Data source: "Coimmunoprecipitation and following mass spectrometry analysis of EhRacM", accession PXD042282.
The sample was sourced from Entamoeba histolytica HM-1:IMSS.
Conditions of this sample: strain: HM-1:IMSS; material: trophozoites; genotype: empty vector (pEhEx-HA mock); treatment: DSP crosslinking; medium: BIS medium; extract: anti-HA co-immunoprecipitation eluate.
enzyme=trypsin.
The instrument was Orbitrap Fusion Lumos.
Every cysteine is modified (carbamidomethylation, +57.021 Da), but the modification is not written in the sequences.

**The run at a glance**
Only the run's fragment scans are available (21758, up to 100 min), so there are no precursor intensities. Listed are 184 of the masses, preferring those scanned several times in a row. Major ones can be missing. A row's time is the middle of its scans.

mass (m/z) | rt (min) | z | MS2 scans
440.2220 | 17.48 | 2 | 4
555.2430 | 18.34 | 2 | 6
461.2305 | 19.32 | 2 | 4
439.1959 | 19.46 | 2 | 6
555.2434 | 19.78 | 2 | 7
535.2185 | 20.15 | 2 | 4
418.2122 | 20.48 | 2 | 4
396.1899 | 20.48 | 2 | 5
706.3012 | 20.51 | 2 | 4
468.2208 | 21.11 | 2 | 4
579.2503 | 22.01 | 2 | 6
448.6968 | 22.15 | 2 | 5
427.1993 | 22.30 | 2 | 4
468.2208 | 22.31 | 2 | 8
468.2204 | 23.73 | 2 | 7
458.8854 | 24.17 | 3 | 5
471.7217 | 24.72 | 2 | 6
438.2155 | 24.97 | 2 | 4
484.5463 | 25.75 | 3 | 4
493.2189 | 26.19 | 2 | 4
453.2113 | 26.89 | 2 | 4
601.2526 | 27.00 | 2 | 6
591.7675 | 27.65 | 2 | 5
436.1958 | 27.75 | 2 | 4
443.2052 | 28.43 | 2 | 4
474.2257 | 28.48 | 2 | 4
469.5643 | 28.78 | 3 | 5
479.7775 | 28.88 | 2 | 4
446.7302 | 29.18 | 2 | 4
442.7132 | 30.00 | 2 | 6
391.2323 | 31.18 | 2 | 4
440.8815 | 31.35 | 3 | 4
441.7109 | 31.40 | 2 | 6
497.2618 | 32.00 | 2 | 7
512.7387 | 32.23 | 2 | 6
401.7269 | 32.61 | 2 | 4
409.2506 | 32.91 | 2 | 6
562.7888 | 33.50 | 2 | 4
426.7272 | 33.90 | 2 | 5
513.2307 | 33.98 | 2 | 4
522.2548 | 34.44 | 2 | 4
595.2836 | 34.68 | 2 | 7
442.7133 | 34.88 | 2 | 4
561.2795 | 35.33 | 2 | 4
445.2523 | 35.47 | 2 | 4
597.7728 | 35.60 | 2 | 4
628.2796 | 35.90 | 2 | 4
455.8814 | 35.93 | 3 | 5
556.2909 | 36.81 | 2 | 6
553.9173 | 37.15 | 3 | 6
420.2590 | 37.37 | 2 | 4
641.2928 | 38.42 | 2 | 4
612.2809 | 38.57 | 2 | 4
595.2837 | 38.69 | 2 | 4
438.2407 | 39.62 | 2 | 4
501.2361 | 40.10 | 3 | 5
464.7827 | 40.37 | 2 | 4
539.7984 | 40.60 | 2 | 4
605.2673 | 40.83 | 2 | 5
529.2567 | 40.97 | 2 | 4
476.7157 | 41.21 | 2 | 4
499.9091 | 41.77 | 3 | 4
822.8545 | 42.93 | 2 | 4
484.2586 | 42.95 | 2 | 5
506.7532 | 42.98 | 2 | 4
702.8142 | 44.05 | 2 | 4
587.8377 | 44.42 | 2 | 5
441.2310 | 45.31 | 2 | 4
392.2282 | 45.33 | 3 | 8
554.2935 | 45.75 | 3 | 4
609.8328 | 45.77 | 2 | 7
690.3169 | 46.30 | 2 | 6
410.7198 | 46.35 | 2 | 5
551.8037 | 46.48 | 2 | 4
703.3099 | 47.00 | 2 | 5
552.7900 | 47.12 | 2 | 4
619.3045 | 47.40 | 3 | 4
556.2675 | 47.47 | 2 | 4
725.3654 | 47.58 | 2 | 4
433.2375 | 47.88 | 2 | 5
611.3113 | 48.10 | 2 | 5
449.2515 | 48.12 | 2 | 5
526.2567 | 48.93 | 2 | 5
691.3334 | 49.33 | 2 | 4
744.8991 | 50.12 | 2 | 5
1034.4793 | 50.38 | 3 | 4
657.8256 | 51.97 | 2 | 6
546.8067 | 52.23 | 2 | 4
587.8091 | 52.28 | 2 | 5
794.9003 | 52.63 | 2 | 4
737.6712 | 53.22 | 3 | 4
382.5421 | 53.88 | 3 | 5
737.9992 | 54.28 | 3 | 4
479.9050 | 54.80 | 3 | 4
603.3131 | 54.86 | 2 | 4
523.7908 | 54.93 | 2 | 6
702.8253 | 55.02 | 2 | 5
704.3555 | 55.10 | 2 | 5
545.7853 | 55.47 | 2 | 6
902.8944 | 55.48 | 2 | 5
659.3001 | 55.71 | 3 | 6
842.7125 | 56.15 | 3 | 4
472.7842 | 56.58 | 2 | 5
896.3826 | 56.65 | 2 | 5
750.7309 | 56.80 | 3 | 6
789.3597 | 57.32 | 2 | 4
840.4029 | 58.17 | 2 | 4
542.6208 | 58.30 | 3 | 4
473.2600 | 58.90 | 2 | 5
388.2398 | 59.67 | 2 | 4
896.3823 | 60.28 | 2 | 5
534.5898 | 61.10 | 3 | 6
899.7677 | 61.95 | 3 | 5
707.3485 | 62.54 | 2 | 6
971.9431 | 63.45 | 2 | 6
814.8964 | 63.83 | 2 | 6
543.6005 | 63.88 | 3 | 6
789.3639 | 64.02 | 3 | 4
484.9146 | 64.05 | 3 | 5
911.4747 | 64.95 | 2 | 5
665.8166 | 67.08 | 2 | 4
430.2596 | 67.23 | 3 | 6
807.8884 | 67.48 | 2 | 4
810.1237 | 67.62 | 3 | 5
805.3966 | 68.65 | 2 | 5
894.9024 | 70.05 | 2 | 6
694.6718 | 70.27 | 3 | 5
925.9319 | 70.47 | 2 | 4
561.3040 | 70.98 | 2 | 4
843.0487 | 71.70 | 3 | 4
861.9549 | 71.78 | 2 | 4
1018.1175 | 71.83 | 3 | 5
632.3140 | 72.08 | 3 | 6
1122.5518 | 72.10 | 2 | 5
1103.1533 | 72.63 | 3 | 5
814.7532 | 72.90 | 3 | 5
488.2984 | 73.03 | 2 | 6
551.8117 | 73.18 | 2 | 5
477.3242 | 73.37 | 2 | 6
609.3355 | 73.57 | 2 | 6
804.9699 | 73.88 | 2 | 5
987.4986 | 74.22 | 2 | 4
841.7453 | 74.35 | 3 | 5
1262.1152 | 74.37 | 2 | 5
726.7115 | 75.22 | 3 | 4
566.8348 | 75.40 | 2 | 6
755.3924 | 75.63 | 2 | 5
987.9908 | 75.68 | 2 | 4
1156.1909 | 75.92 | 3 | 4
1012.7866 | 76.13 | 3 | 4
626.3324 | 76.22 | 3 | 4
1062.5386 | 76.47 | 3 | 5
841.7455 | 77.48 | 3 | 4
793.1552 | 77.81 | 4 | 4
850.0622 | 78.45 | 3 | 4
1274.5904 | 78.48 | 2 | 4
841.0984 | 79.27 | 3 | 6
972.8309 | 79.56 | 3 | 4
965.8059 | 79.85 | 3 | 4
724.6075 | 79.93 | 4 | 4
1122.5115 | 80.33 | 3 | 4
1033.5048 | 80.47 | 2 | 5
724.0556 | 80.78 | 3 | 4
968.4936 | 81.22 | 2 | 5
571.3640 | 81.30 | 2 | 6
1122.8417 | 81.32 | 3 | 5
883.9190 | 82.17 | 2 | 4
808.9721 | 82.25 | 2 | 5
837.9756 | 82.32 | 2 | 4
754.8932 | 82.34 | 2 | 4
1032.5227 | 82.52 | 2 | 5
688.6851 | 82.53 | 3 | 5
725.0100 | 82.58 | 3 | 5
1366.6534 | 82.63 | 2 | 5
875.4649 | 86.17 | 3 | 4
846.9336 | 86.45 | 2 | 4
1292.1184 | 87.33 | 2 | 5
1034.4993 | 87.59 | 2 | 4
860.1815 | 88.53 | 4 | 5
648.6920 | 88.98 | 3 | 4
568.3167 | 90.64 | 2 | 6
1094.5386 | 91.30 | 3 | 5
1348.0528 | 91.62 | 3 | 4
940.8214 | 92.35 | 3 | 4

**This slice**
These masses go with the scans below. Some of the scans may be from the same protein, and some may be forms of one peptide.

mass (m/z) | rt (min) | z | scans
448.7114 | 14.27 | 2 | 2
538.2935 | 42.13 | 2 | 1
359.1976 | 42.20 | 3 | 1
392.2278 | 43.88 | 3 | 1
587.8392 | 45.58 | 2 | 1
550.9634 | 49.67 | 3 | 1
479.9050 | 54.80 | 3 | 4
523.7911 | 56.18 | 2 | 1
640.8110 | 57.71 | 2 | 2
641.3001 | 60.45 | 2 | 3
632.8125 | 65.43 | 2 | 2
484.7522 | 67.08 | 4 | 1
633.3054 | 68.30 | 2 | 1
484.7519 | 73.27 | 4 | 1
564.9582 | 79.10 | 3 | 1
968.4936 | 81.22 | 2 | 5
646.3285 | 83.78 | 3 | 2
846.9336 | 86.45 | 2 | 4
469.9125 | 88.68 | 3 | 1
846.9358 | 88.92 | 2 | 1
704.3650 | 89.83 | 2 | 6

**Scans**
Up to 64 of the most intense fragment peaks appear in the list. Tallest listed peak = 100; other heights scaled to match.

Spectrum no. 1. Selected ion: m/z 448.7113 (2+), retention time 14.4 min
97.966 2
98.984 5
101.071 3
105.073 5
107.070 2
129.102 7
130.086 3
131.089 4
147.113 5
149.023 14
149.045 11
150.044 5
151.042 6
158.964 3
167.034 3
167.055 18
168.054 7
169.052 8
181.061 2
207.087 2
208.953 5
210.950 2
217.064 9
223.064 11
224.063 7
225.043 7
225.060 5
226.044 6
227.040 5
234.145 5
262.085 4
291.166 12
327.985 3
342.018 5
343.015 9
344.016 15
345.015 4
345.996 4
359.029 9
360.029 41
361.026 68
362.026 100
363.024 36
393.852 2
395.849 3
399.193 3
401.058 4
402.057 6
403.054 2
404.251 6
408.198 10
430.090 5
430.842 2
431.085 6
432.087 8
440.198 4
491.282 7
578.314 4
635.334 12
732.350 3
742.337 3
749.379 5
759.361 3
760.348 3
Best match: M[+15.9949]NGSSLGSK - high, 90%
From: Grainin 2 (EHI_167310, A0A8U0WPU5)
Peaks accounted for: 635.33: y7, 291.17: y3, 129.10: y1-H2O, 491.28: y5, 404.25: y4, 749.38: y8, 147.11: y1, 234.15: y2, 578.31: y6, 440.20: precursor-NH3(2+), 262.09: b2, 130.09: y1-NH3, 732.35: y8-NH3

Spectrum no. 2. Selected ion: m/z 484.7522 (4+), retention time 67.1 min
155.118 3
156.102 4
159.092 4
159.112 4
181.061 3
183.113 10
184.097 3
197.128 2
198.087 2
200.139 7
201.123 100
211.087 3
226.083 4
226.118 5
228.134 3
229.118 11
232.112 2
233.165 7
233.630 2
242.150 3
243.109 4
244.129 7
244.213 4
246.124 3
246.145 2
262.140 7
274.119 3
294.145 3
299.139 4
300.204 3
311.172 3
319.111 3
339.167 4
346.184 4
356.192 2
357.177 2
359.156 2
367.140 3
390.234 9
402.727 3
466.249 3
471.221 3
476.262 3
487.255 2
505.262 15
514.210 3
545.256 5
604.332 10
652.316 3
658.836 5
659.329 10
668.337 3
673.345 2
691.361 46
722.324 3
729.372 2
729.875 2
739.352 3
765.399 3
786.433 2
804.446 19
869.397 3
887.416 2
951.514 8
Best match: DLQNLQSWFISVDKDK - very high, 99%
From: Grainin 2 (EHI_167310, A0A8U0WPU5)
Peaks accounted for: 201.12: a2, 691.36: y6, 804.45: y7, 505.26: y4, 229.12: b2, 604.33: y5, 390.23: y3, 951.51: y8, 244.13: y2-H2O, 262.14: y2, 200.14: int NL-CO, 243.11: int QN, 346.18: y6(2+), 159.09: imm W, 339.17: b3-H2O, 402.73: y7(2+), 274.12: int SW, 246.12: int SW-CO, 476.26: y8(2+), 668.34: y11-NH3(2+), 228.13: int NL, 471.22: b4, 242.15: int LQ, 786.43: y7-H2O, 357.18: b3, 673.35: y6-H2O, 356.19: int LQN, 487.26: y4-H2O, 359.16: int DKD

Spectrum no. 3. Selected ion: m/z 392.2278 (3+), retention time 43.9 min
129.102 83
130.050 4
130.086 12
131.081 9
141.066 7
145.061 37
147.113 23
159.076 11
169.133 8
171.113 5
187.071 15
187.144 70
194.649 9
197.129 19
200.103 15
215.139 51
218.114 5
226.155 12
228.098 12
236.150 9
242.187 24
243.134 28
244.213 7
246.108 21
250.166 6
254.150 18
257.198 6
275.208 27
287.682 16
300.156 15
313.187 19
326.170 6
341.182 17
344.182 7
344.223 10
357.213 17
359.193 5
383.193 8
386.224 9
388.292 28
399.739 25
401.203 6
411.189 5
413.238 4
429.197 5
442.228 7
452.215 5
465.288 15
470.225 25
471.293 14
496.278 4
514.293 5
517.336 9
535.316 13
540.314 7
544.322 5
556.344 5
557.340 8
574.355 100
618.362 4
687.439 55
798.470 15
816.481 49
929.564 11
Best match: SGTLEIGELKK - very high, 99%
From: Grainin 2 (EHI_167310, A0A8U0WPU5)
Peaks accounted for: 574.36: y5, 129.10: y1-H2O, 187.14: int TL-CO, 687.44: y6, 215.14: int TL, 816.48: y7, 145.06: b2, 243.13: int LE, 388.29: y3, 275.21: y2, 470.23: b5-H2O, 399.74: y7-H2O(2+), 242.19: int LK, 147.11: y1, 246.11: b3, 197.13: int TL-H2O, 341.18: b4-H2O, 287.68: y5(2+), 300.16: int EIG, 798.47: y7-H2O, 465.29: y8(2+), 187.07: int GE, 535.32: y10-H2O(2+), 130.09: y1-NH3, 228.10: b3-H2O, 929.56: y8, 159.08: int GT, 344.22: y6(2+), 517.34: y4, 131.08: int GT-CO, 386.22: precursor-H2O(3+), 194.65: y3(2+), 344.18: int TLE, 141.07: int GT-H2O, 326.17: int TLE-H2O, 250.17: y4-H2O(2+), 257.20: y2-H2O, 401.20: int GTLE, 556.34: y5-H2O, 544.32: y10(2+), 429.20: int EIGE, 359.19: b4, 171.11: int IG, 218.11: a3, 413.24: int LEIG

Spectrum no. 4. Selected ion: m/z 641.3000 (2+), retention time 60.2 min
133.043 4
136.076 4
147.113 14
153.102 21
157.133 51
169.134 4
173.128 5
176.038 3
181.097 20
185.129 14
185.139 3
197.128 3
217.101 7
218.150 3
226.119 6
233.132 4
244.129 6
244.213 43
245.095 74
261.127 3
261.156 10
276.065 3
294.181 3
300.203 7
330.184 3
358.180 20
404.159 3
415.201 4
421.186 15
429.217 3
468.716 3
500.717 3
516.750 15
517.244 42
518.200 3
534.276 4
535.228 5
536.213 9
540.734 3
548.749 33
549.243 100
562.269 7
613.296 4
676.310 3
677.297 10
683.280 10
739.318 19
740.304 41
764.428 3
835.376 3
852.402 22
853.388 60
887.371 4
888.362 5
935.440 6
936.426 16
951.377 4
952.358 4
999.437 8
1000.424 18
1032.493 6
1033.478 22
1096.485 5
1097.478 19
Best match: ALPM[+15.9949]LGFN[+0.9840]CNK - high, 95%
From: Grainin 2 (EHI_167310, A0A8U0WPU5)
Peaks accounted for: 549.24: y9(2+), 245.10: int PM[+15.9949], 853.39: y7, 157.13: a2, 517.24: y9-CH4SO(2+), 740.30: y6, 1033.48: y9-CH4SO, 358.18: int LPM[+15.9949], 1097.48: y9, 1000.42: y8, 936.43: y8-CH4SO, 421.19: y3, 147.11: y1, 185.13: b2, 261.16: y2, 683.28: y5, 677.30: int PM[+15.9949]LGFN[+0.9840], 536.21: y4, 217.10: int PM[+15.9949]-CO, 562.27: int PM[+15.9949]LGF, 244.13: y2-NH3, 415.20: int PM[+15.9949]LG, 133.04: imm C(cam), 233.13: int M[+15.9949]L-CO, 276.07: int N[+0.9840]C, 404.16: y3-NH3, 500.72: y8(2+), 540.73: y9-NH3(2+), 429.22: b4, 518.20: y4-H2O, 468.72: y8-CH4SO(2+), 261.13: int M[+15.9949]L

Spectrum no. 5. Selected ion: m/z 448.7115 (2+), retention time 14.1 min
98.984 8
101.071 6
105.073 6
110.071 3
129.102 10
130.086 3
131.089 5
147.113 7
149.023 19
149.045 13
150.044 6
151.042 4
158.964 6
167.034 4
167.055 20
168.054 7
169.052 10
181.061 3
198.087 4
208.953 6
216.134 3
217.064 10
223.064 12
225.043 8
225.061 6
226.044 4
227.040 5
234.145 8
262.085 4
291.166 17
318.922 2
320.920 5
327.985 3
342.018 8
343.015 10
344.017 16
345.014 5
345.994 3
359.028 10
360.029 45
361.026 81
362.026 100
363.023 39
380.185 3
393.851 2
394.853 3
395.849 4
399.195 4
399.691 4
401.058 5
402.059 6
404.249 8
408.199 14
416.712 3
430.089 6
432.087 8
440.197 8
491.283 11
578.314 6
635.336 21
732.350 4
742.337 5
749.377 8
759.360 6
Same precursor as scan 1 and at about the same time. The peaks in common include that scan's y1, y2, y3, y4, y5, y6, y7 and y8.
Best match: M[+15.9949]NGSSLGSK - very high, 99%
From: Grainin 2 (EHI_167310, A0A8U0WPU5)
Peaks accounted for: 635.34: y7, 291.17: y3, 491.28: y5, 129.10: y1-H2O, 749.38: y8, 440.20: precursor-NH3(2+), 404.25: y4, 234.15: y2, 147.11: y1, 578.31: y6, 198.09: b2-CH4SO, 732.35: y8-NH3, 262.09: b2, 416.71: precursor-CH4SO(2+), 216.13: y2-H2O, 130.09: y1-NH3

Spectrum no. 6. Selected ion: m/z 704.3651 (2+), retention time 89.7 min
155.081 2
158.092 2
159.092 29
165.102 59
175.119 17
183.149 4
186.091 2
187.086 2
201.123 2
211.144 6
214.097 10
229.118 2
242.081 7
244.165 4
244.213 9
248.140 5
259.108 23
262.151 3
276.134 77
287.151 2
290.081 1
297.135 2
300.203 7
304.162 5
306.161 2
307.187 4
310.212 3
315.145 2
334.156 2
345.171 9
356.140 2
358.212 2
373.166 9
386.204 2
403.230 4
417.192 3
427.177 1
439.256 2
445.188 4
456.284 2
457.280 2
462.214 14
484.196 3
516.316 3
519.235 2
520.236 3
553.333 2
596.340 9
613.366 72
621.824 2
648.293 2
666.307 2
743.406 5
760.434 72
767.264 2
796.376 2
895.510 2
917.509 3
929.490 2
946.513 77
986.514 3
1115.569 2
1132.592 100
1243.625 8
Best match: FQWWFPLVER - very high, 99%
From: Grainin 2 (EHI_167310, A0A8U0WPU5)
Peaks accounted for: 1132.59: y8, 946.51: y7, 276.13: b2, 760.43: y6, 613.37: y5, 159.09: imm W, 259.11: b2-NH3, 175.12: y1, 462.21: b3, 373.17: int WW, 596.34: y5-NH3, 345.17: int WW-CO, 1243.63: y9-NH3, 211.14: int PL, 304.16: y2, 743.41: y6-NH3, 248.14: a2, 403.23: y3, 183.15: int PL-CO, 445.19: b3-NH3, 307.19: y5(2+), 516.32: y4, 520.24: int WWF, 310.21: int PLV, 287.15: int QW-CO, 621.82: y9-H2O(2+), 315.15: int QW, 386.20: y3-NH3, 229.12: int VE, 306.16: int WF-CO, 929.49: y7-NH3, 1115.57: y8-NH3, 457.28: int FPLV, 334.16: int WF, 648.29: b4, 201.12: int VE-CO, 358.21: int FPL, 439.26: int PLVE, 158.09: y1-NH3

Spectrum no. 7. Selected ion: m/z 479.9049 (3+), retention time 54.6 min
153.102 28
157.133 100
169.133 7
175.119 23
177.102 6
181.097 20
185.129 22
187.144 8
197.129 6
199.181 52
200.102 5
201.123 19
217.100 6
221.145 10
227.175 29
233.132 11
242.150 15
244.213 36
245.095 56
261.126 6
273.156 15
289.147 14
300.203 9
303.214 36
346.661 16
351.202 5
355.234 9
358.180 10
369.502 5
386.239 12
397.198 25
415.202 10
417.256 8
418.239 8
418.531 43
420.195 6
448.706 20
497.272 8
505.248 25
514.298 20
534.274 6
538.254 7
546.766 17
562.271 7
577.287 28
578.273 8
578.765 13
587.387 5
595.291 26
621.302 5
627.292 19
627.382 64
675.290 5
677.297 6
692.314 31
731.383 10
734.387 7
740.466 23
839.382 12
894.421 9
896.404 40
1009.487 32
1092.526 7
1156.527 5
Relative to scan 4, this peptide measures about 156.11 Da heavier. Shared peaks include that scan's b2. Moved by the same mass: scan 4's y1 to 303.21 (y2 here), y2 to 417.26 (y3 here), y3 to 577.29 (y4 here), y4 to 692.31 (y5 here), y5 to 839.38 (y6 here).
Best match: ALPM[+15.9949]LGFN[+0.9840]CNKR - moderate, 70%; ALPM[+15.9949]LGFNCN[+0.9840]KR - very low, 30%
These differ only in where the modification sits.
From: Grainin 2 (EHI_167310, A0A8U0WPU5)
Peaks accounted for, assuming the first: 157.13: a2, 418.53: y10(3+), 896.40: y7, 303.21: y2, 1009.49: y8, 692.31: y5, 577.29: y4, 595.29: y10-CH4SO(2+), 505.25: y8(2+), 175.12: y1, 185.13: b2, 448.71: y7(2+), 627.29: y10(2+), 546.77: y9-CH4SO(2+), 346.66: y5(2+), 289.15: y4(2+), 578.77: y9(2+), 839.38: y6, 358.18: int LPM[+15.9949], 415.20: int PM[+15.9949]LG, 417.26: y3, 1092.53: y9-CH4SO, 562.27: int PM[+15.9949]LGF, 420.20: y6(2+), 677.30: int PM[+15.9949]LGFN[+0.9840], 1156.53: y9, 675.29: y5-NH3

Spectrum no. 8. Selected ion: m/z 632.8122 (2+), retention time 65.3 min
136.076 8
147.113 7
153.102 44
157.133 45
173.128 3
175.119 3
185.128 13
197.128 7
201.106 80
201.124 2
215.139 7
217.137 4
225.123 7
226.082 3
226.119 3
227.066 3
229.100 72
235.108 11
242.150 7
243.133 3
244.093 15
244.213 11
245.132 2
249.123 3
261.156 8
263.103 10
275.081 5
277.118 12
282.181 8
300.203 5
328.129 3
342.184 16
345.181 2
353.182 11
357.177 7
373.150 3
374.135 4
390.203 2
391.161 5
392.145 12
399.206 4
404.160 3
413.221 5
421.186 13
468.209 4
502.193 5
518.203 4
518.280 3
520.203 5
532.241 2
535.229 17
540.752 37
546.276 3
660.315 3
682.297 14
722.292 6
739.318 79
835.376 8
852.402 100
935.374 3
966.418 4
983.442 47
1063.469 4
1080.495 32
Against scan 4, the neutral mass is about 16.98 Da lighter. Shared peaks include that scan's b2, y1, y2 and y3. Shifted by that mass, divided by the ion's charge: scan 4's y8 to 983.44, y9 to 1080.50, y9(2+) to 540.75.
Best match: ALPMLGFNCNK - very high, 99%
From: Grainin 2 (EHI_167310, A0A8U0WPU5)
Peaks accounted for: 852.40: y7, 201.11: int PM-CO, 739.32: y6, 229.10: int PM, 983.44: y8, 157.13: a2, 540.75: y9(2+), 1080.50: y9, 535.23: y4, 342.18: int LPM, 682.30: y5, 421.19: y3, 185.13: b2, 261.16: y2, 835.38: y7-NH3, 282.18: b3, 147.11: y1, 722.29: y6-NH3, 413.22: b4, 275.08: int NC, 518.20: y4-NH3, 1063.47: y9-NH3, 399.21: int PMLG, 966.42: y8-NH3, 217.14: int ML-CO, 404.16: y3-NH3, 546.28: int PMLGF, 660.32: int PMLGFN, 245.13: int ML, 532.24: y9-NH3(2+)

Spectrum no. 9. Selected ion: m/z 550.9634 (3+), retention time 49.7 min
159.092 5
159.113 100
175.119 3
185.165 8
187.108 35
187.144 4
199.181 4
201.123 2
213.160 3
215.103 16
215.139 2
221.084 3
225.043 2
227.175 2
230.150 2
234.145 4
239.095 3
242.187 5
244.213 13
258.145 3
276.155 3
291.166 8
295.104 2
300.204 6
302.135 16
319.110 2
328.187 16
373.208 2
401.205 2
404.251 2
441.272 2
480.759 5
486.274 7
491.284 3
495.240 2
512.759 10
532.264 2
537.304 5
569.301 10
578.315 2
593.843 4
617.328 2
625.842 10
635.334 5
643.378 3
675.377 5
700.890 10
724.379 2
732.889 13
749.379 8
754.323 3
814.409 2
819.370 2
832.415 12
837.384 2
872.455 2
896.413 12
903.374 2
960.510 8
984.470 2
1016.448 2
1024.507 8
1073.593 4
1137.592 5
Compared with scan 5, the neutral mass is about 754.46 Da heavier. Shared peaks include scan 5's y2, y3, y4, y5, y6, y7 and y8.
Best match: SVDVLLKM[+15.9949]NGSSLGSK - very high, 99%
From: Grainin 2 (EHI_167310, A0A8U0WPU5)
Peaks accounted for: 159.11: a2, 187.11: b2, 328.19: int DVL, 302.14: b3, 215.10: int VD, 732.89: y14(2+), 896.41: y9, 832.42: y9-CH4SO, 512.76: y10(2+), 625.84: y12(2+), 569.30: y11(2+), 700.89: y14-CH4SO(2+), 185.17: int VL-CO, 1024.51: y10, 749.38: y8, 960.51: y10-CH4SO, 291.17: y3, 480.76: y10-CH4SO(2+), 242.19: int LK, 1137.59: y11, 635.33: y7, 675.38: y13(2+), 537.30: y11-CH4SO(2+), 234.15: y2, 199.18: int LL-CO, 1073.59: y11-CH4SO, 593.84: y12-CH4SO(2+), 258.15: int SLG, 643.38: y13-CH4SO(2+), 213.16: int VL, 491.28: y5, 404.25: y4, 724.38: y14-NH3(2+), 578.32: y6, 201.12: int SL, 401.21: b4, 441.27: int DVLL, 373.21: a4, 319.11: int M[+15.9949]NG, 617.33: y7-H2O, 227.18: int LL

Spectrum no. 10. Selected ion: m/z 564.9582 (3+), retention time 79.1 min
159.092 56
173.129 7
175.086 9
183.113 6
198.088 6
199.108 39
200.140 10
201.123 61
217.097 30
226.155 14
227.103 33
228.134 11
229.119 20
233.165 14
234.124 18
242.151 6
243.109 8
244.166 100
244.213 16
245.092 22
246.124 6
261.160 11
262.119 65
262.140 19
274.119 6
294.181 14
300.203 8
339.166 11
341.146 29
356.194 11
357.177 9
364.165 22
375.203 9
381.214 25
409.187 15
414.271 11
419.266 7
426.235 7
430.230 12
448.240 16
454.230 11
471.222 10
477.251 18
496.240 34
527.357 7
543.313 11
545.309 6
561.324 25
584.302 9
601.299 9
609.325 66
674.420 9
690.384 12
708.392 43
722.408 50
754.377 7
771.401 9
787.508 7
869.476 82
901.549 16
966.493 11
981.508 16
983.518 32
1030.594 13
Relative to scan 2, this peptide measures about 243.13 Da lighter. Recurring here: scan 2's b2, b3, b4 and y2. Moved by the same mass: scan 2's y6 to 448.24 (y4 here), y7 to 561.32 (y5 here), y8 to 708.39 (y6 here).
Best match: DLQNLQSWFISVDK - very high, 99%
From: Grainin 2 (EHI_167310, A0A8U0WPU5)
Peaks accounted for: 201.12: a2, 159.09: imm W, 708.39: y6, 561.32: y5, 229.12: b2, 262.14: y2, 448.24: y4, 981.51: y8, 430.23: y4-H2O, 690.38: y6-H2O, 543.31: y5-H2O, 356.19: int LQN, 339.17: b3-H2O, 471.22: b4, 584.30: b5, 357.18: b3
Probable co-eluting peptide: FNFLIDSFK (2+), giving 262.12: b2, 294.18: y2, 381.21: y3, 409.19: b3, 496.24: y4, 609.33: y5, 722.41: y6, 869.48: y7, 983.52: y8

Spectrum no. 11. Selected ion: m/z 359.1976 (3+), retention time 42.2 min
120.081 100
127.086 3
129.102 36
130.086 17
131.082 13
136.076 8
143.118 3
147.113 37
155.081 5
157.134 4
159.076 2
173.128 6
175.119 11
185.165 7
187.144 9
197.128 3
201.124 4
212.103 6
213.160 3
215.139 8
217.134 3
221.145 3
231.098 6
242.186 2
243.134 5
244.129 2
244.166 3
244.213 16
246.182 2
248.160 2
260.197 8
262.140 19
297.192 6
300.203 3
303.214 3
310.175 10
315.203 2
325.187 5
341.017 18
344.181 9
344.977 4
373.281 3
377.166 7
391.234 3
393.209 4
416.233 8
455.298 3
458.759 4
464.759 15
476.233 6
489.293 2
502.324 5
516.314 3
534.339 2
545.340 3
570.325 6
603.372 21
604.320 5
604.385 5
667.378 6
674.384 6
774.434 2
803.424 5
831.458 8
Best match: FPGGIKVDDK - very high, 99%
From: Grainin 2 (EHI_167310, A0A8U0WPU5)
Peaks accounted for: 120.08: imm F, 147.11: y1, 129.10: y1-H2O, 262.14: y2, 130.09: y1-NH3, 464.76: y9(2+), 310.18: y9(3+), 416.23: y8(2+), 831.46: y8, 377.17: y3, 212.10: int PGG, 476.23: y4, 155.08: int PG, 325.19: int PGGI, 217.13: a2, 127.09: int PG-CO, 242.19: int IK, 244.13: y2-H2O, 774.43: y7

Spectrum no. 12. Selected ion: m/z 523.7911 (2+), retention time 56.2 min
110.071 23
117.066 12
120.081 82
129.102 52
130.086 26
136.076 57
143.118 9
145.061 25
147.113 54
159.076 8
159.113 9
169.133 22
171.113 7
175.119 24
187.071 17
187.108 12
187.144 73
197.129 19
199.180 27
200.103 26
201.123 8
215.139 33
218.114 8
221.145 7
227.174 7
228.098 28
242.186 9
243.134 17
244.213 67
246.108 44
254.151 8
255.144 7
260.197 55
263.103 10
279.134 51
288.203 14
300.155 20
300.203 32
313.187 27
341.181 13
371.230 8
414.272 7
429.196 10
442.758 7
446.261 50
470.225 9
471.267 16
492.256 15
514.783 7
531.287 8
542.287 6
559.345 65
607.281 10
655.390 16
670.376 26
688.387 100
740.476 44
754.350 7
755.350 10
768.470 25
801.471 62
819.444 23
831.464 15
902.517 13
Compared with scan 3, the neutral mass is about 128.09 Da lighter. The peaks in common include that scan's b2, b3 and y1. Shifted by that mass: scan 3's y3 to 260.20 (y2 here), y5 to 446.26 (y4 here), y6 to 559.35 (y5 here), y7 to 688.39 (y6 here), y8 to 801.47 (y7 here).
Best match: SGTLEIGELK - very high, 99%
From: Grainin 2 (EHI_167310, A0A8U0WPU5)
Peaks accounted for: 688.39: y6, 559.35: y5, 801.47: y7, 260.20: y2, 147.11: y1, 129.10: y1-H2O, 446.26: y4, 246.11: b3, 228.10: b3-H2O, 130.09: y1-NH3, 670.38: y6-H2O, 145.06: b2, 300.16: int EIG, 471.27: y9-H2O(2+), 902.52: y8, 341.18: b4-H2O, 117.07: a2, 429.20: int EIGE, 470.23: b5-H2O, 242.19: y2-H2O, 218.11: a3, 371.23: y3-H2O, 514.78: precursor-H2O(2+), 442.76: y8-H2O(2+)

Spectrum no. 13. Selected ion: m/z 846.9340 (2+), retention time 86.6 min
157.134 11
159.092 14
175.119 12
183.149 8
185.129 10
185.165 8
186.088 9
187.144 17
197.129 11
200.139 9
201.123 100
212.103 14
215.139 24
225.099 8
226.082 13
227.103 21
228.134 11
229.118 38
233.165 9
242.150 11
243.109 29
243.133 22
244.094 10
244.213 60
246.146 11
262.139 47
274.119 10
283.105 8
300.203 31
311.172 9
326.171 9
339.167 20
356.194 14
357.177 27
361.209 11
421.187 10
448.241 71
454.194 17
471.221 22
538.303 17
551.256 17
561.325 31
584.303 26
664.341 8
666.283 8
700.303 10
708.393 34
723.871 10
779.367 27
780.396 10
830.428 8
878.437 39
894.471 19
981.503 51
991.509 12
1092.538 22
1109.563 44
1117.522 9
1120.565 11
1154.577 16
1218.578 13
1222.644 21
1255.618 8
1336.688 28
Same neutral mass as scan 10, at another charge, but 8 min later. Shared peaks include that scan's b3, b4, b5, y2, y4, y5, y6 and y8.
Best match: DLQNLQSWFISVDK - very high, 99%
From: Grainin 2 (EHI_167310, A0A8U0WPU5)
Peaks accounted for: 201.12: a2, 448.24: y4, 981.50: y8, 262.14: y2, 1109.56: y9, 229.12: b2, 708.39: y6, 561.33: y5, 243.11: int QN, 1336.69: y11, 357.18: b3, 584.30: b5, 1092.54: y9-NH3, 471.22: b4, 1222.64: y10, 339.17: b3-H2O, 894.47: y7, 454.19: b4-NH3, 159.09: imm W, 356.19: int LQN, 361.21: y3, 228.13: int NL, 242.15: int LQ, 421.19: int SWF, 274.12: int SW, 723.87: y12-H2O(2+), 200.14: int NL-CO

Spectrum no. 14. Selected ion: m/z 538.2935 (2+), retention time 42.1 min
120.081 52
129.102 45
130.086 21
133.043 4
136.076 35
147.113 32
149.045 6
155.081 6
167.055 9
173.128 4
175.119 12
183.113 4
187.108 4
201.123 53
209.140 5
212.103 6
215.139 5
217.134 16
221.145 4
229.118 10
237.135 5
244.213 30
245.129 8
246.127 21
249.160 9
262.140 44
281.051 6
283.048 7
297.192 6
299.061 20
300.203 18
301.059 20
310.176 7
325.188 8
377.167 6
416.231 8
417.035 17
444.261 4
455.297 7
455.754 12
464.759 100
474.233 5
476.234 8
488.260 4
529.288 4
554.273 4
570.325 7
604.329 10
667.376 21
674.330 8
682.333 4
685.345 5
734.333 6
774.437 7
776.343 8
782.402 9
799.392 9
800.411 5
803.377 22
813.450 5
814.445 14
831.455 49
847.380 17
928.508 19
The same neutral mass as scan 11, at another charge and at about the same time. The peaks in common include that scan's y1, y2, y3, y4, y7, y8, y8(2+) and y9(2+).
Best match: FPGGIKVDDK - very high, 99%
From: Grainin 2 (EHI_167310, A0A8U0WPU5)
Peaks accounted for: 464.76: y9(2+), 120.08: imm F, 831.46: y8, 129.10: y1-H2O, 262.14: y2, 147.11: y1, 130.09: y1-NH3, 928.51: y9, 217.13: a2, 814.45: b8, 455.75: y9-H2O(2+), 604.33: y5, 476.23: y4, 416.23: y8(2+), 245.13: b2, 325.19: int PGGI, 774.44: y7, 377.17: y3, 212.10: int PGG, 155.08: int PG, 813.45: y8-H2O, 529.29: precursor-H2O(2+)

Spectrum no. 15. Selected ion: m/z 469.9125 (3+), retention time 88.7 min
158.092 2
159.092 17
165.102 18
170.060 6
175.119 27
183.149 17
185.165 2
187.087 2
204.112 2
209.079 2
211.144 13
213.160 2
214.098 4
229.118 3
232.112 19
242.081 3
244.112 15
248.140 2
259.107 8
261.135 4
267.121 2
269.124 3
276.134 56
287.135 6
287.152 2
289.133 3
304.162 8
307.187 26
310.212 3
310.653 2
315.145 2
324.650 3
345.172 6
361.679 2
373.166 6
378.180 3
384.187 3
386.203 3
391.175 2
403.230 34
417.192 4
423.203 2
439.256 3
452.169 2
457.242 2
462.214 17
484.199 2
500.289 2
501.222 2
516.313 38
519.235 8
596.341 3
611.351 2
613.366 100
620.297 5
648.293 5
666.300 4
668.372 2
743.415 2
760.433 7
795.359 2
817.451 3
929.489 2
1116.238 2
Same neutral mass as scan 6, at another charge. Shared peaks include scan 6's b4, y1, y2, y3, y4, y5, y5(2+) and y6.
Best match: FQWWFPLVER - very high, 99%
From: Grainin 2 (EHI_167310, A0A8U0WPU5)
Peaks accounted for: 613.37: y5, 276.13: b2, 516.31: y4, 403.23: y3, 175.12: y1, 307.19: y5(2+), 462.21: b3, 159.09: imm W, 183.15: int PL-CO, 211.14: int PL, 304.16: y2, 259.11: b2-NH3, 760.43: y6, 373.17: int WW, 345.17: int WW-CO, 287.14: y2-NH3, 648.29: b4, 620.30: a4, 596.34: y5-NH3, 229.12: int VE, 310.21: int PLV, 386.20: y3-NH3, 439.26: int PLVE, 795.36: b5, 213.16: int LV, 315.15: int QW, 743.42: y6-NH3, 501.22: int QWW, 185.17: int LV-CO, 287.15: int QW-CO, 248.14: a2, 158.09: y1-NH3, 929.49: y7-NH3

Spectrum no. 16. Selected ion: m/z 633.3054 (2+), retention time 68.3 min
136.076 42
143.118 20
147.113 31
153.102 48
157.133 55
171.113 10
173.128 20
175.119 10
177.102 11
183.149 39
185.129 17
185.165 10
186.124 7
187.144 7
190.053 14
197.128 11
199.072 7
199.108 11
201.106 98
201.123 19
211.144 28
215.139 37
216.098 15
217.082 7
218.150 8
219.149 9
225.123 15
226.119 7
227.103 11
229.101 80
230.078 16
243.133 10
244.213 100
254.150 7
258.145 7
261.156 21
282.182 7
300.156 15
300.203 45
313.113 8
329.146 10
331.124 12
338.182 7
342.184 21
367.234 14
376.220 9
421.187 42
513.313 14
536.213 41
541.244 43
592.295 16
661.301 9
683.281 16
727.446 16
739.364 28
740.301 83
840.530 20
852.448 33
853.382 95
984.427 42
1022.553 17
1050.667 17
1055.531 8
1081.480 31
Compared with scan 8, the neutral mass is about 0.99 Da heavier. The peaks in common include that scan's b2, b3, y1, y2 and y3. Shifted by that mass: scan 8's y4 to 536.21, y5 to 683.28, y6 to 740.30, y7 to 853.38, y8 to 984.43.
Best match: ALPMLGFN[+0.9840]CNK - very high, 99%
From: Grainin 2 (EHI_167310, A0A8U0WPU5)
Peaks accounted for: 853.38: y7, 740.30: y6, 157.13: a2, 541.24: y9(2+), 421.19: y3, 984.43: y8, 536.21: y4, 1081.48: y9, 147.11: y1, 342.18: int LPM, 261.16: y2, 185.13: b2, 683.28: y5, 661.30: int PMLGFN[+0.9840], 282.18: b3

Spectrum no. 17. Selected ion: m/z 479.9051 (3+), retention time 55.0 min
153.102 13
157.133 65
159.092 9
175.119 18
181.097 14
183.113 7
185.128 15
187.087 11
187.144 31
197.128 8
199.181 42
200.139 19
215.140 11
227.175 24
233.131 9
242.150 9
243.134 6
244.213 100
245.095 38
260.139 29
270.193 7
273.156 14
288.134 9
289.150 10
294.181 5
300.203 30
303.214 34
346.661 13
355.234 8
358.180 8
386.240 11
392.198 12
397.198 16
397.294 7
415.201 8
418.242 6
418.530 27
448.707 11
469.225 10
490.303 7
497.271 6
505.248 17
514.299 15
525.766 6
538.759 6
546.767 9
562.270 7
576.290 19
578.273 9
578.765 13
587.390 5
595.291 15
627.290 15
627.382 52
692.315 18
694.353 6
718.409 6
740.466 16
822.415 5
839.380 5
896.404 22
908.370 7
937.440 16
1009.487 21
Compared with scan 4, the neutral mass is about 156.11 Da heavier. The peaks in common include that scan's b2. Moved by the same mass: scan 4's y1 to 303.21 (y2 here), y4 to 692.32 (y5 here), y5 to 839.38 (y6 here), y6 to 896.40 (y7 here), y7 to 1009.49 (y8 here).
Best match: ALPM[+15.9949]LGFNCN[+0.9840]KR - very high, 98%
From: Grainin 2 (EHI_167310, A0A8U0WPU5)
Peaks accounted for: 157.13: a2, 303.21: y2, 418.53: y10(3+), 896.40: y7, 1009.49: y8, 692.32: y5, 175.12: y1, 505.25: y8(2+), 185.13: b2, 595.29: y10-CH4SO(2+), 627.29: y10(2+), 346.66: y5(2+), 578.77: y9(2+), 448.71: y7(2+), 578.27: y4, 546.77: y9-CH4SO(2+), 415.20: int PM[+15.9949]LG, 358.18: int LPM[+15.9949], 562.27: int PM[+15.9949]LGF, 418.24: y3, 839.38: y6

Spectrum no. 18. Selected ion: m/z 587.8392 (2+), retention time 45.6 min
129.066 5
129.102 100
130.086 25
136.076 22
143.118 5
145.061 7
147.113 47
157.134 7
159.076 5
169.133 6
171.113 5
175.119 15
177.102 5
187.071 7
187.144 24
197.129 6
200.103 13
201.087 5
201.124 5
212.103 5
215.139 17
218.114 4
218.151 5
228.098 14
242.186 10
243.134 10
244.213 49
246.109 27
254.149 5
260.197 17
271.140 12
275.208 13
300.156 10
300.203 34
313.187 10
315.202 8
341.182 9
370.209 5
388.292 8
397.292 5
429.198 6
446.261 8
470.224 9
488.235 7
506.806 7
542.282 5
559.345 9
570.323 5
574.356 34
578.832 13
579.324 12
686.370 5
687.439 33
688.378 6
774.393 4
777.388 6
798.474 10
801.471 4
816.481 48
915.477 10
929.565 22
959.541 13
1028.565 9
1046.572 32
The same neutral mass as scan 3, at another charge, but 2 min later. The peaks in common include that scan's b3, y1, y2, y3, y5, y6, y7 and y8.
Best match: SGTLEIGELKK - very high, 99%
From: Grainin 2 (EHI_167310, A0A8U0WPU5)
Peaks accounted for: 129.10: y1-H2O, 816.48: y7, 147.11: y1, 574.36: y5, 687.44: y6, 246.11: b3, 130.09: y1-NH3, 929.57: y8, 228.10: b3-H2O, 578.83: precursor-H2O(2+), 275.21: y2, 579.32: precursor-NH3(2+), 798.47: y7-H2O, 300.16: int EIG, 1028.57: b10, 470.22: b5-H2O, 341.18: b4-H2O, 388.29: y3, 488.24: b5, 506.81: y9-H2O(2+), 145.06: b2, 429.20: int EIGE, 218.11: a3

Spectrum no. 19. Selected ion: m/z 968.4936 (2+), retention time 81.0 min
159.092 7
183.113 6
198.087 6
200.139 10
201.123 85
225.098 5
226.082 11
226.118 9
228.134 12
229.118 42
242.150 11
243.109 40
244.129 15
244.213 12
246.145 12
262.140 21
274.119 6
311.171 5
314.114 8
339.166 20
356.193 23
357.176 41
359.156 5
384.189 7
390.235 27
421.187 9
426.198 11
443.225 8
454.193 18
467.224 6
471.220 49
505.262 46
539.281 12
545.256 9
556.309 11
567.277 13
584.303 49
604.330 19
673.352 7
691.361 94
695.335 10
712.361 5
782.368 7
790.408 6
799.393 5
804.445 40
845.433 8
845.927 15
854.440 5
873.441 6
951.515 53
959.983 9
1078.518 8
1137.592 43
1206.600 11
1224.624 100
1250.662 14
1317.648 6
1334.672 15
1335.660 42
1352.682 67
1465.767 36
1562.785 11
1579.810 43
The same neutral mass as scan 2, in a different charge state, but 14 min later. The peaks in common include that scan's b4, y2, y3, y4, y5, y6, y7 and y8.
Best match: DLQNLQSWFISVDKDK - very high, 99%
From: Grainin 2 (EHI_167310, A0A8U0WPU5)
Peaks accounted for: 1224.62: y10, 691.36: y6, 201.12: a2, 1352.68: y11, 951.52: y8, 471.22: b4, 584.30: b5, 505.26: y4, 1137.59: y9, 1579.81: y13, 1335.66: y11-NH3, 229.12: b2, 357.18: b3, 804.45: y7, 243.11: int QN, 1465.77: y12, 390.24: y3, 356.19: int LQN, 262.14: y2, 339.17: b3-H2O, 604.33: y5, 454.19: b4-NH3, 244.13: y2-H2O, 1334.67: y11-H2O, 845.93: y14-NH3(2+), 567.28: b5-NH3, 228.13: int NL, 556.31: a5, 1562.79: y13-NH3, 242.15: int LQ, 200.14: int NL-CO, 695.34: b6-NH3, 421.19: int SWF, 959.98: precursor-NH3(2+), 845.43: y14-H2O(2+), 443.23: a4, 673.35: y6-H2O, 159.09: imm W, 782.37: b7-NH3, 790.41: y13(2+), 274.12: int SW, 854.44: y14(2+), 712.36: b6, 359.16: int DKD, 799.39: b7

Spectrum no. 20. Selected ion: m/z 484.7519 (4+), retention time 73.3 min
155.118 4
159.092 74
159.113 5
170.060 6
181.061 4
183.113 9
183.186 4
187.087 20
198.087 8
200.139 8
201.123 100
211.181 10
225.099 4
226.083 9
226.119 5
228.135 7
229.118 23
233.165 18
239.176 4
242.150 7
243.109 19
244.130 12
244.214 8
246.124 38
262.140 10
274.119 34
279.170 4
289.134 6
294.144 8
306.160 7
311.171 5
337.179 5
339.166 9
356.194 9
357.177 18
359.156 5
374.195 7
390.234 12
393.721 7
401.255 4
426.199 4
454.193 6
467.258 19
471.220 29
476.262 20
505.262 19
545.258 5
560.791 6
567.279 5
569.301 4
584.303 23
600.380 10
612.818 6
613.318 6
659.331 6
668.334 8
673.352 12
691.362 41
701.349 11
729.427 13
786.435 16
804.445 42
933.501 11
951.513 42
Same precursor as scan 2, but 6 min later. Recurring here: scan 2's b4, y2, y3, y4, y6, y7, y8 and y8(2+).
Best match: DLQNLQSWFISVDKDK - very high, 99%
From: Grainin 2 (EHI_167310, A0A8U0WPU5)
Peaks accounted for: 201.12: a2, 159.09: imm W, 804.45: y7, 951.51: y8, 691.36: y6, 246.12: int SW-CO, 274.12: int SW, 471.22: b4, 584.30: b5, 229.12: b2, 476.26: y8(2+), 243.11: int QN, 467.26: y8-H2O(2+), 505.26: y4, 357.18: b3, 786.44: y7-H2O, 390.23: y3, 244.13: y2-H2O, 673.35: y6-H2O, 933.50: y8-H2O, 262.14: y2, 339.17: b3-H2O, 356.19: int LQN, 668.33: y11-NH3(2+), 200.14: int NL-CO, 228.14: int NL, 242.15: int LQ, 393.72: y7-H2O(2+), 613.32: y10(2+) 13C, 454.19: b4-NH3, 612.82: y10(2+), 560.79: y9-NH3(2+), 567.28: b5-NH3, 359.16: int DKD, 337.18: y6-H2O(2+), 569.30: y9(2+)

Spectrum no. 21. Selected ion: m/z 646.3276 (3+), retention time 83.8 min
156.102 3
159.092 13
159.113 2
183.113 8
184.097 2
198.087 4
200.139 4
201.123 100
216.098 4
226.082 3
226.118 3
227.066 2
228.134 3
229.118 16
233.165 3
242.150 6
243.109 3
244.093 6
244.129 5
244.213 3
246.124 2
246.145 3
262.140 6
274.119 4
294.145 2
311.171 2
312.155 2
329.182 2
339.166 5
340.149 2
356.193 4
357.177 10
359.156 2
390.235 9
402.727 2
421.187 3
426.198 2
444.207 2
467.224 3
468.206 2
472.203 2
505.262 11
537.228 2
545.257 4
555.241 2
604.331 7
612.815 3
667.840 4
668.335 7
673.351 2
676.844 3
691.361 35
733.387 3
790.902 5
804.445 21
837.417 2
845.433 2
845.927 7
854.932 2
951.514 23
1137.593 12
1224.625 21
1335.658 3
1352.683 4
Relative to scan 2, the neutral mass is about 0.98 Da heavier. Shared peaks include that scan's y2, y3, y4, y5, y6, y7, y7(2+) and y8. Moved by the same mass: that scan's b4 to 472.20.
Best match: DLQN[+0.9840]LQSWFISVDKDK - very high, 99%
From: Grainin 2 (EHI_167310, A0A8U0WPU5)
Peaks accounted for: 201.12: a2, 691.36: y6, 951.51: y8, 804.45: y7, 1224.63: y10, 229.12: b2, 159.09: imm W, 1137.59: y9, 505.26: y4, 357.18: b3, 390.24: y3, 668.34: y11-NH3(2+), 845.93: y14-H2O(2+), 604.33: y5, 262.14: y2, 244.09: int QN[+0.9840], 242.15: int LQ, 339.17: b3-H2O, 790.90: y13(2+), 244.13: y2-H2O, 274.12: int SW, 667.84: y11-H2O(2+), 1352.68: y11, 198.09: int QS-H2O, 216.10: int QS, 733.39: y12(2+), 612.82: y10(2+), 1335.66: y11-NH3, 676.84: y11(2+), 421.19: int SWF, 340.15: b3-NH3, 246.12: int SW-CO, 673.35: y6-H2O, 854.93: y14(2+), 472.20: b4, 329.18: a3, 359.16: int DKD, 444.21: a4, 402.73: y7(2+)

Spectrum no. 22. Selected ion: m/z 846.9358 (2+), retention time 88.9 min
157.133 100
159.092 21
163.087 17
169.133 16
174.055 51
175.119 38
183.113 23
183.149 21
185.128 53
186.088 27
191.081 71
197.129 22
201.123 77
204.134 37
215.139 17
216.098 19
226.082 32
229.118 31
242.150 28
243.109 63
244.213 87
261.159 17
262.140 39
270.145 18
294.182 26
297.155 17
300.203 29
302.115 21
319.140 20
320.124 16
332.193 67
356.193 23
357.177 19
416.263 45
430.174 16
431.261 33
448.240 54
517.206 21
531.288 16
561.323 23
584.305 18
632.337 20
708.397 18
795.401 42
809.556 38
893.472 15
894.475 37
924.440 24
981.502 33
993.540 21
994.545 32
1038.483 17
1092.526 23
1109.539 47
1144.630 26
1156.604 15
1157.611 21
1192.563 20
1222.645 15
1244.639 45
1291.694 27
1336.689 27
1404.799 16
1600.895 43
The same precursor as scan 13, but 2 min later. Shared peaks include scan 13's y2, y4, y5, y6, y7, y8, y10 and y11.
Best match: DLQNLQSWFISVDK - very high, 99%
From: Grainin 2 (EHI_167310, A0A8U0WPU5)
Peaks accounted for: 201.12: a2, 448.24: y4, 262.14: y2, 894.48: y7, 981.50: y8, 229.12: b2, 1336.69: y11, 1092.53: y9-NH3, 561.32: y5, 159.09: imm W, 357.18: b3, 708.40: y6, 584.31: b5, 1222.65: y10
Probable co-eluting peptide: NQIGLVGQEPVLFAESVIDNIKR (3+), giving 175.12: y1, 243.11: b2, 356.19: b3, 1144.63: y10, 1291.69: y11, 1600.90: y14

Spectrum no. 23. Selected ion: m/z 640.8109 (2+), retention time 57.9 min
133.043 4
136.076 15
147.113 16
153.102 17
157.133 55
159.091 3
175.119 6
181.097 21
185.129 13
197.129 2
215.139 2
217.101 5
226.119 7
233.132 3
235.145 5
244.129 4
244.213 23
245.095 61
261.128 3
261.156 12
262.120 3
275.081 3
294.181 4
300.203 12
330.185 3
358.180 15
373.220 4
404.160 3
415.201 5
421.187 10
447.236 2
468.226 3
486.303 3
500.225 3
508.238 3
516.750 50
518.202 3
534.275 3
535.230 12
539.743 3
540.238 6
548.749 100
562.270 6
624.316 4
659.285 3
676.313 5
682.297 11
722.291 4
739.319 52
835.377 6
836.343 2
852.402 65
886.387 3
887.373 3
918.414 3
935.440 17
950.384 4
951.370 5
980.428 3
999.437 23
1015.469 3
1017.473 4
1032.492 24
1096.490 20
Relative to scan 4, the neutral mass is about 0.98 Da lighter. Recurring here: scan 4's b2, y1, y2 and y3. Moved by the same mass: scan 4's y4 to 535.23, y5 to 682.30, y6 to 739.32, y7 to 852.40, y8 to 999.44.
Best match: ALPM[+15.9949]LGFNCNK - very high, 99%
From: Grainin 2 (EHI_167310, A0A8U0WPU5)
Peaks accounted for: 548.75: y9(2+), 852.40: y7, 245.10: int PM[+15.9949], 157.13: a2, 739.32: y6, 516.75: y9-CH4SO(2+), 1032.49: y9-CH4SO, 999.44: y8, 1096.49: y9, 935.44: y8-CH4SO, 147.11: y1, 358.18: int LPM[+15.9949], 185.13: b2, 261.16: y2, 535.23: y4, 682.30: y5, 421.19: y3, 540.24: y9-NH3(2+), 835.38: y7-NH3, 562.27: int PM[+15.9949]LGF, 676.31: int PM[+15.9949]LGFN, 415.20: int PM[+15.9949]LG, 217.10: int PM[+15.9949]-CO, 133.04: imm C(cam), 244.13: y2-NH3, 722.29: y6-NH3, 468.23: y8-CH4SO(2+), 275.08: int NC, 233.13: int M[+15.9949]L-CO, 500.23: y8(2+), 404.16: y3-NH3, 261.13: int M[+15.9949]L, 262.12: int FN, 518.20: y4-NH3

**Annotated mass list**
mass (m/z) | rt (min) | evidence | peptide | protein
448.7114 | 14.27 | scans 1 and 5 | M[+15.9949]NGSSLGSK | Grainin 2 (A0A8U0WPU5)
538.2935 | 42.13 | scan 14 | FPGGIKVDDK | Grainin 2 (A0A8U0WPU5)
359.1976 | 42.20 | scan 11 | FPGGIKVDDK | Grainin 2 (A0A8U0WPU5)
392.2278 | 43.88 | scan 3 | SGTLEIGELKK | Grainin 2 (A0A8U0WPU5)
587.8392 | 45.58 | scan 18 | SGTLEIGELKK | Grainin 2 (A0A8U0WPU5)
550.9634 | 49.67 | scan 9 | SVDVLLKM[+15.9949]NGSSLGSK | Grainin 2 (A0A8U0WPU5)
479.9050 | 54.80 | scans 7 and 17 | ALPM[+15.9949]LGFNCN[+0.9840]KR | Grainin 2 (A0A8U0WPU5)
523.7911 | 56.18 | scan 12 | SGTLEIGELK | Grainin 2 (A0A8U0WPU5)
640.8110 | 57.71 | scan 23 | ALPM[+15.9949]LGFNCNK | Grainin 2 (A0A8U0WPU5)
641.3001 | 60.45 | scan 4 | ALPM[+15.9949]LGFN[+0.9840]CNK | Grainin 2 (A0A8U0WPU5)
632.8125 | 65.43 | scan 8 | ALPMLGFNCNK | Grainin 2 (A0A8U0WPU5)
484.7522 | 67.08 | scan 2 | DLQNLQSWFISVDKDK | Grainin 2 (A0A8U0WPU5)
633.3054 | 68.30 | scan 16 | ALPMLGFN[+0.9840]CNK | Grainin 2 (A0A8U0WPU5)
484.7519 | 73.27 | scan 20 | DLQNLQSWFISVDKDK | Grainin 2 (A0A8U0WPU5)
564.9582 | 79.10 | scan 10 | DLQNLQSWFISVDK | Grainin 2 (A0A8U0WPU5)
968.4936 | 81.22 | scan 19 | DLQNLQSWFISVDKDK | Grainin 2 (A0A8U0WPU5)
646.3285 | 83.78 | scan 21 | DLQN[+0.9840]LQSWFISVDKDK | Grainin 2 (A0A8U0WPU5)
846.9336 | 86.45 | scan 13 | DLQNLQSWFISVDK | Grainin 2 (A0A8U0WPU5)
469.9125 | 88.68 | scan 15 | FQWWFPLVER | Grainin 2 (A0A8U0WPU5)
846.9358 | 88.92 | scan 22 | DLQNLQSWFISVDK | Grainin 2 (A0A8U0WPU5)
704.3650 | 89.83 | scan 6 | FQWWFPLVER | Grainin 2 (A0A8U0WPU5)

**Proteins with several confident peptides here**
- Scans 1, 2, 3, 4, 5, 6, 7, 8, 9, 10, 11, 12, 13, 14, 15, 16, 17, 18, 19, 20, 21, 22 and 23: 10 peptides of Grainin 2 (EHI_167310, A0A8U0WPU5). These scans cover residues 30-39, 44-70, 73-82 and 137-164 of its 213 residues.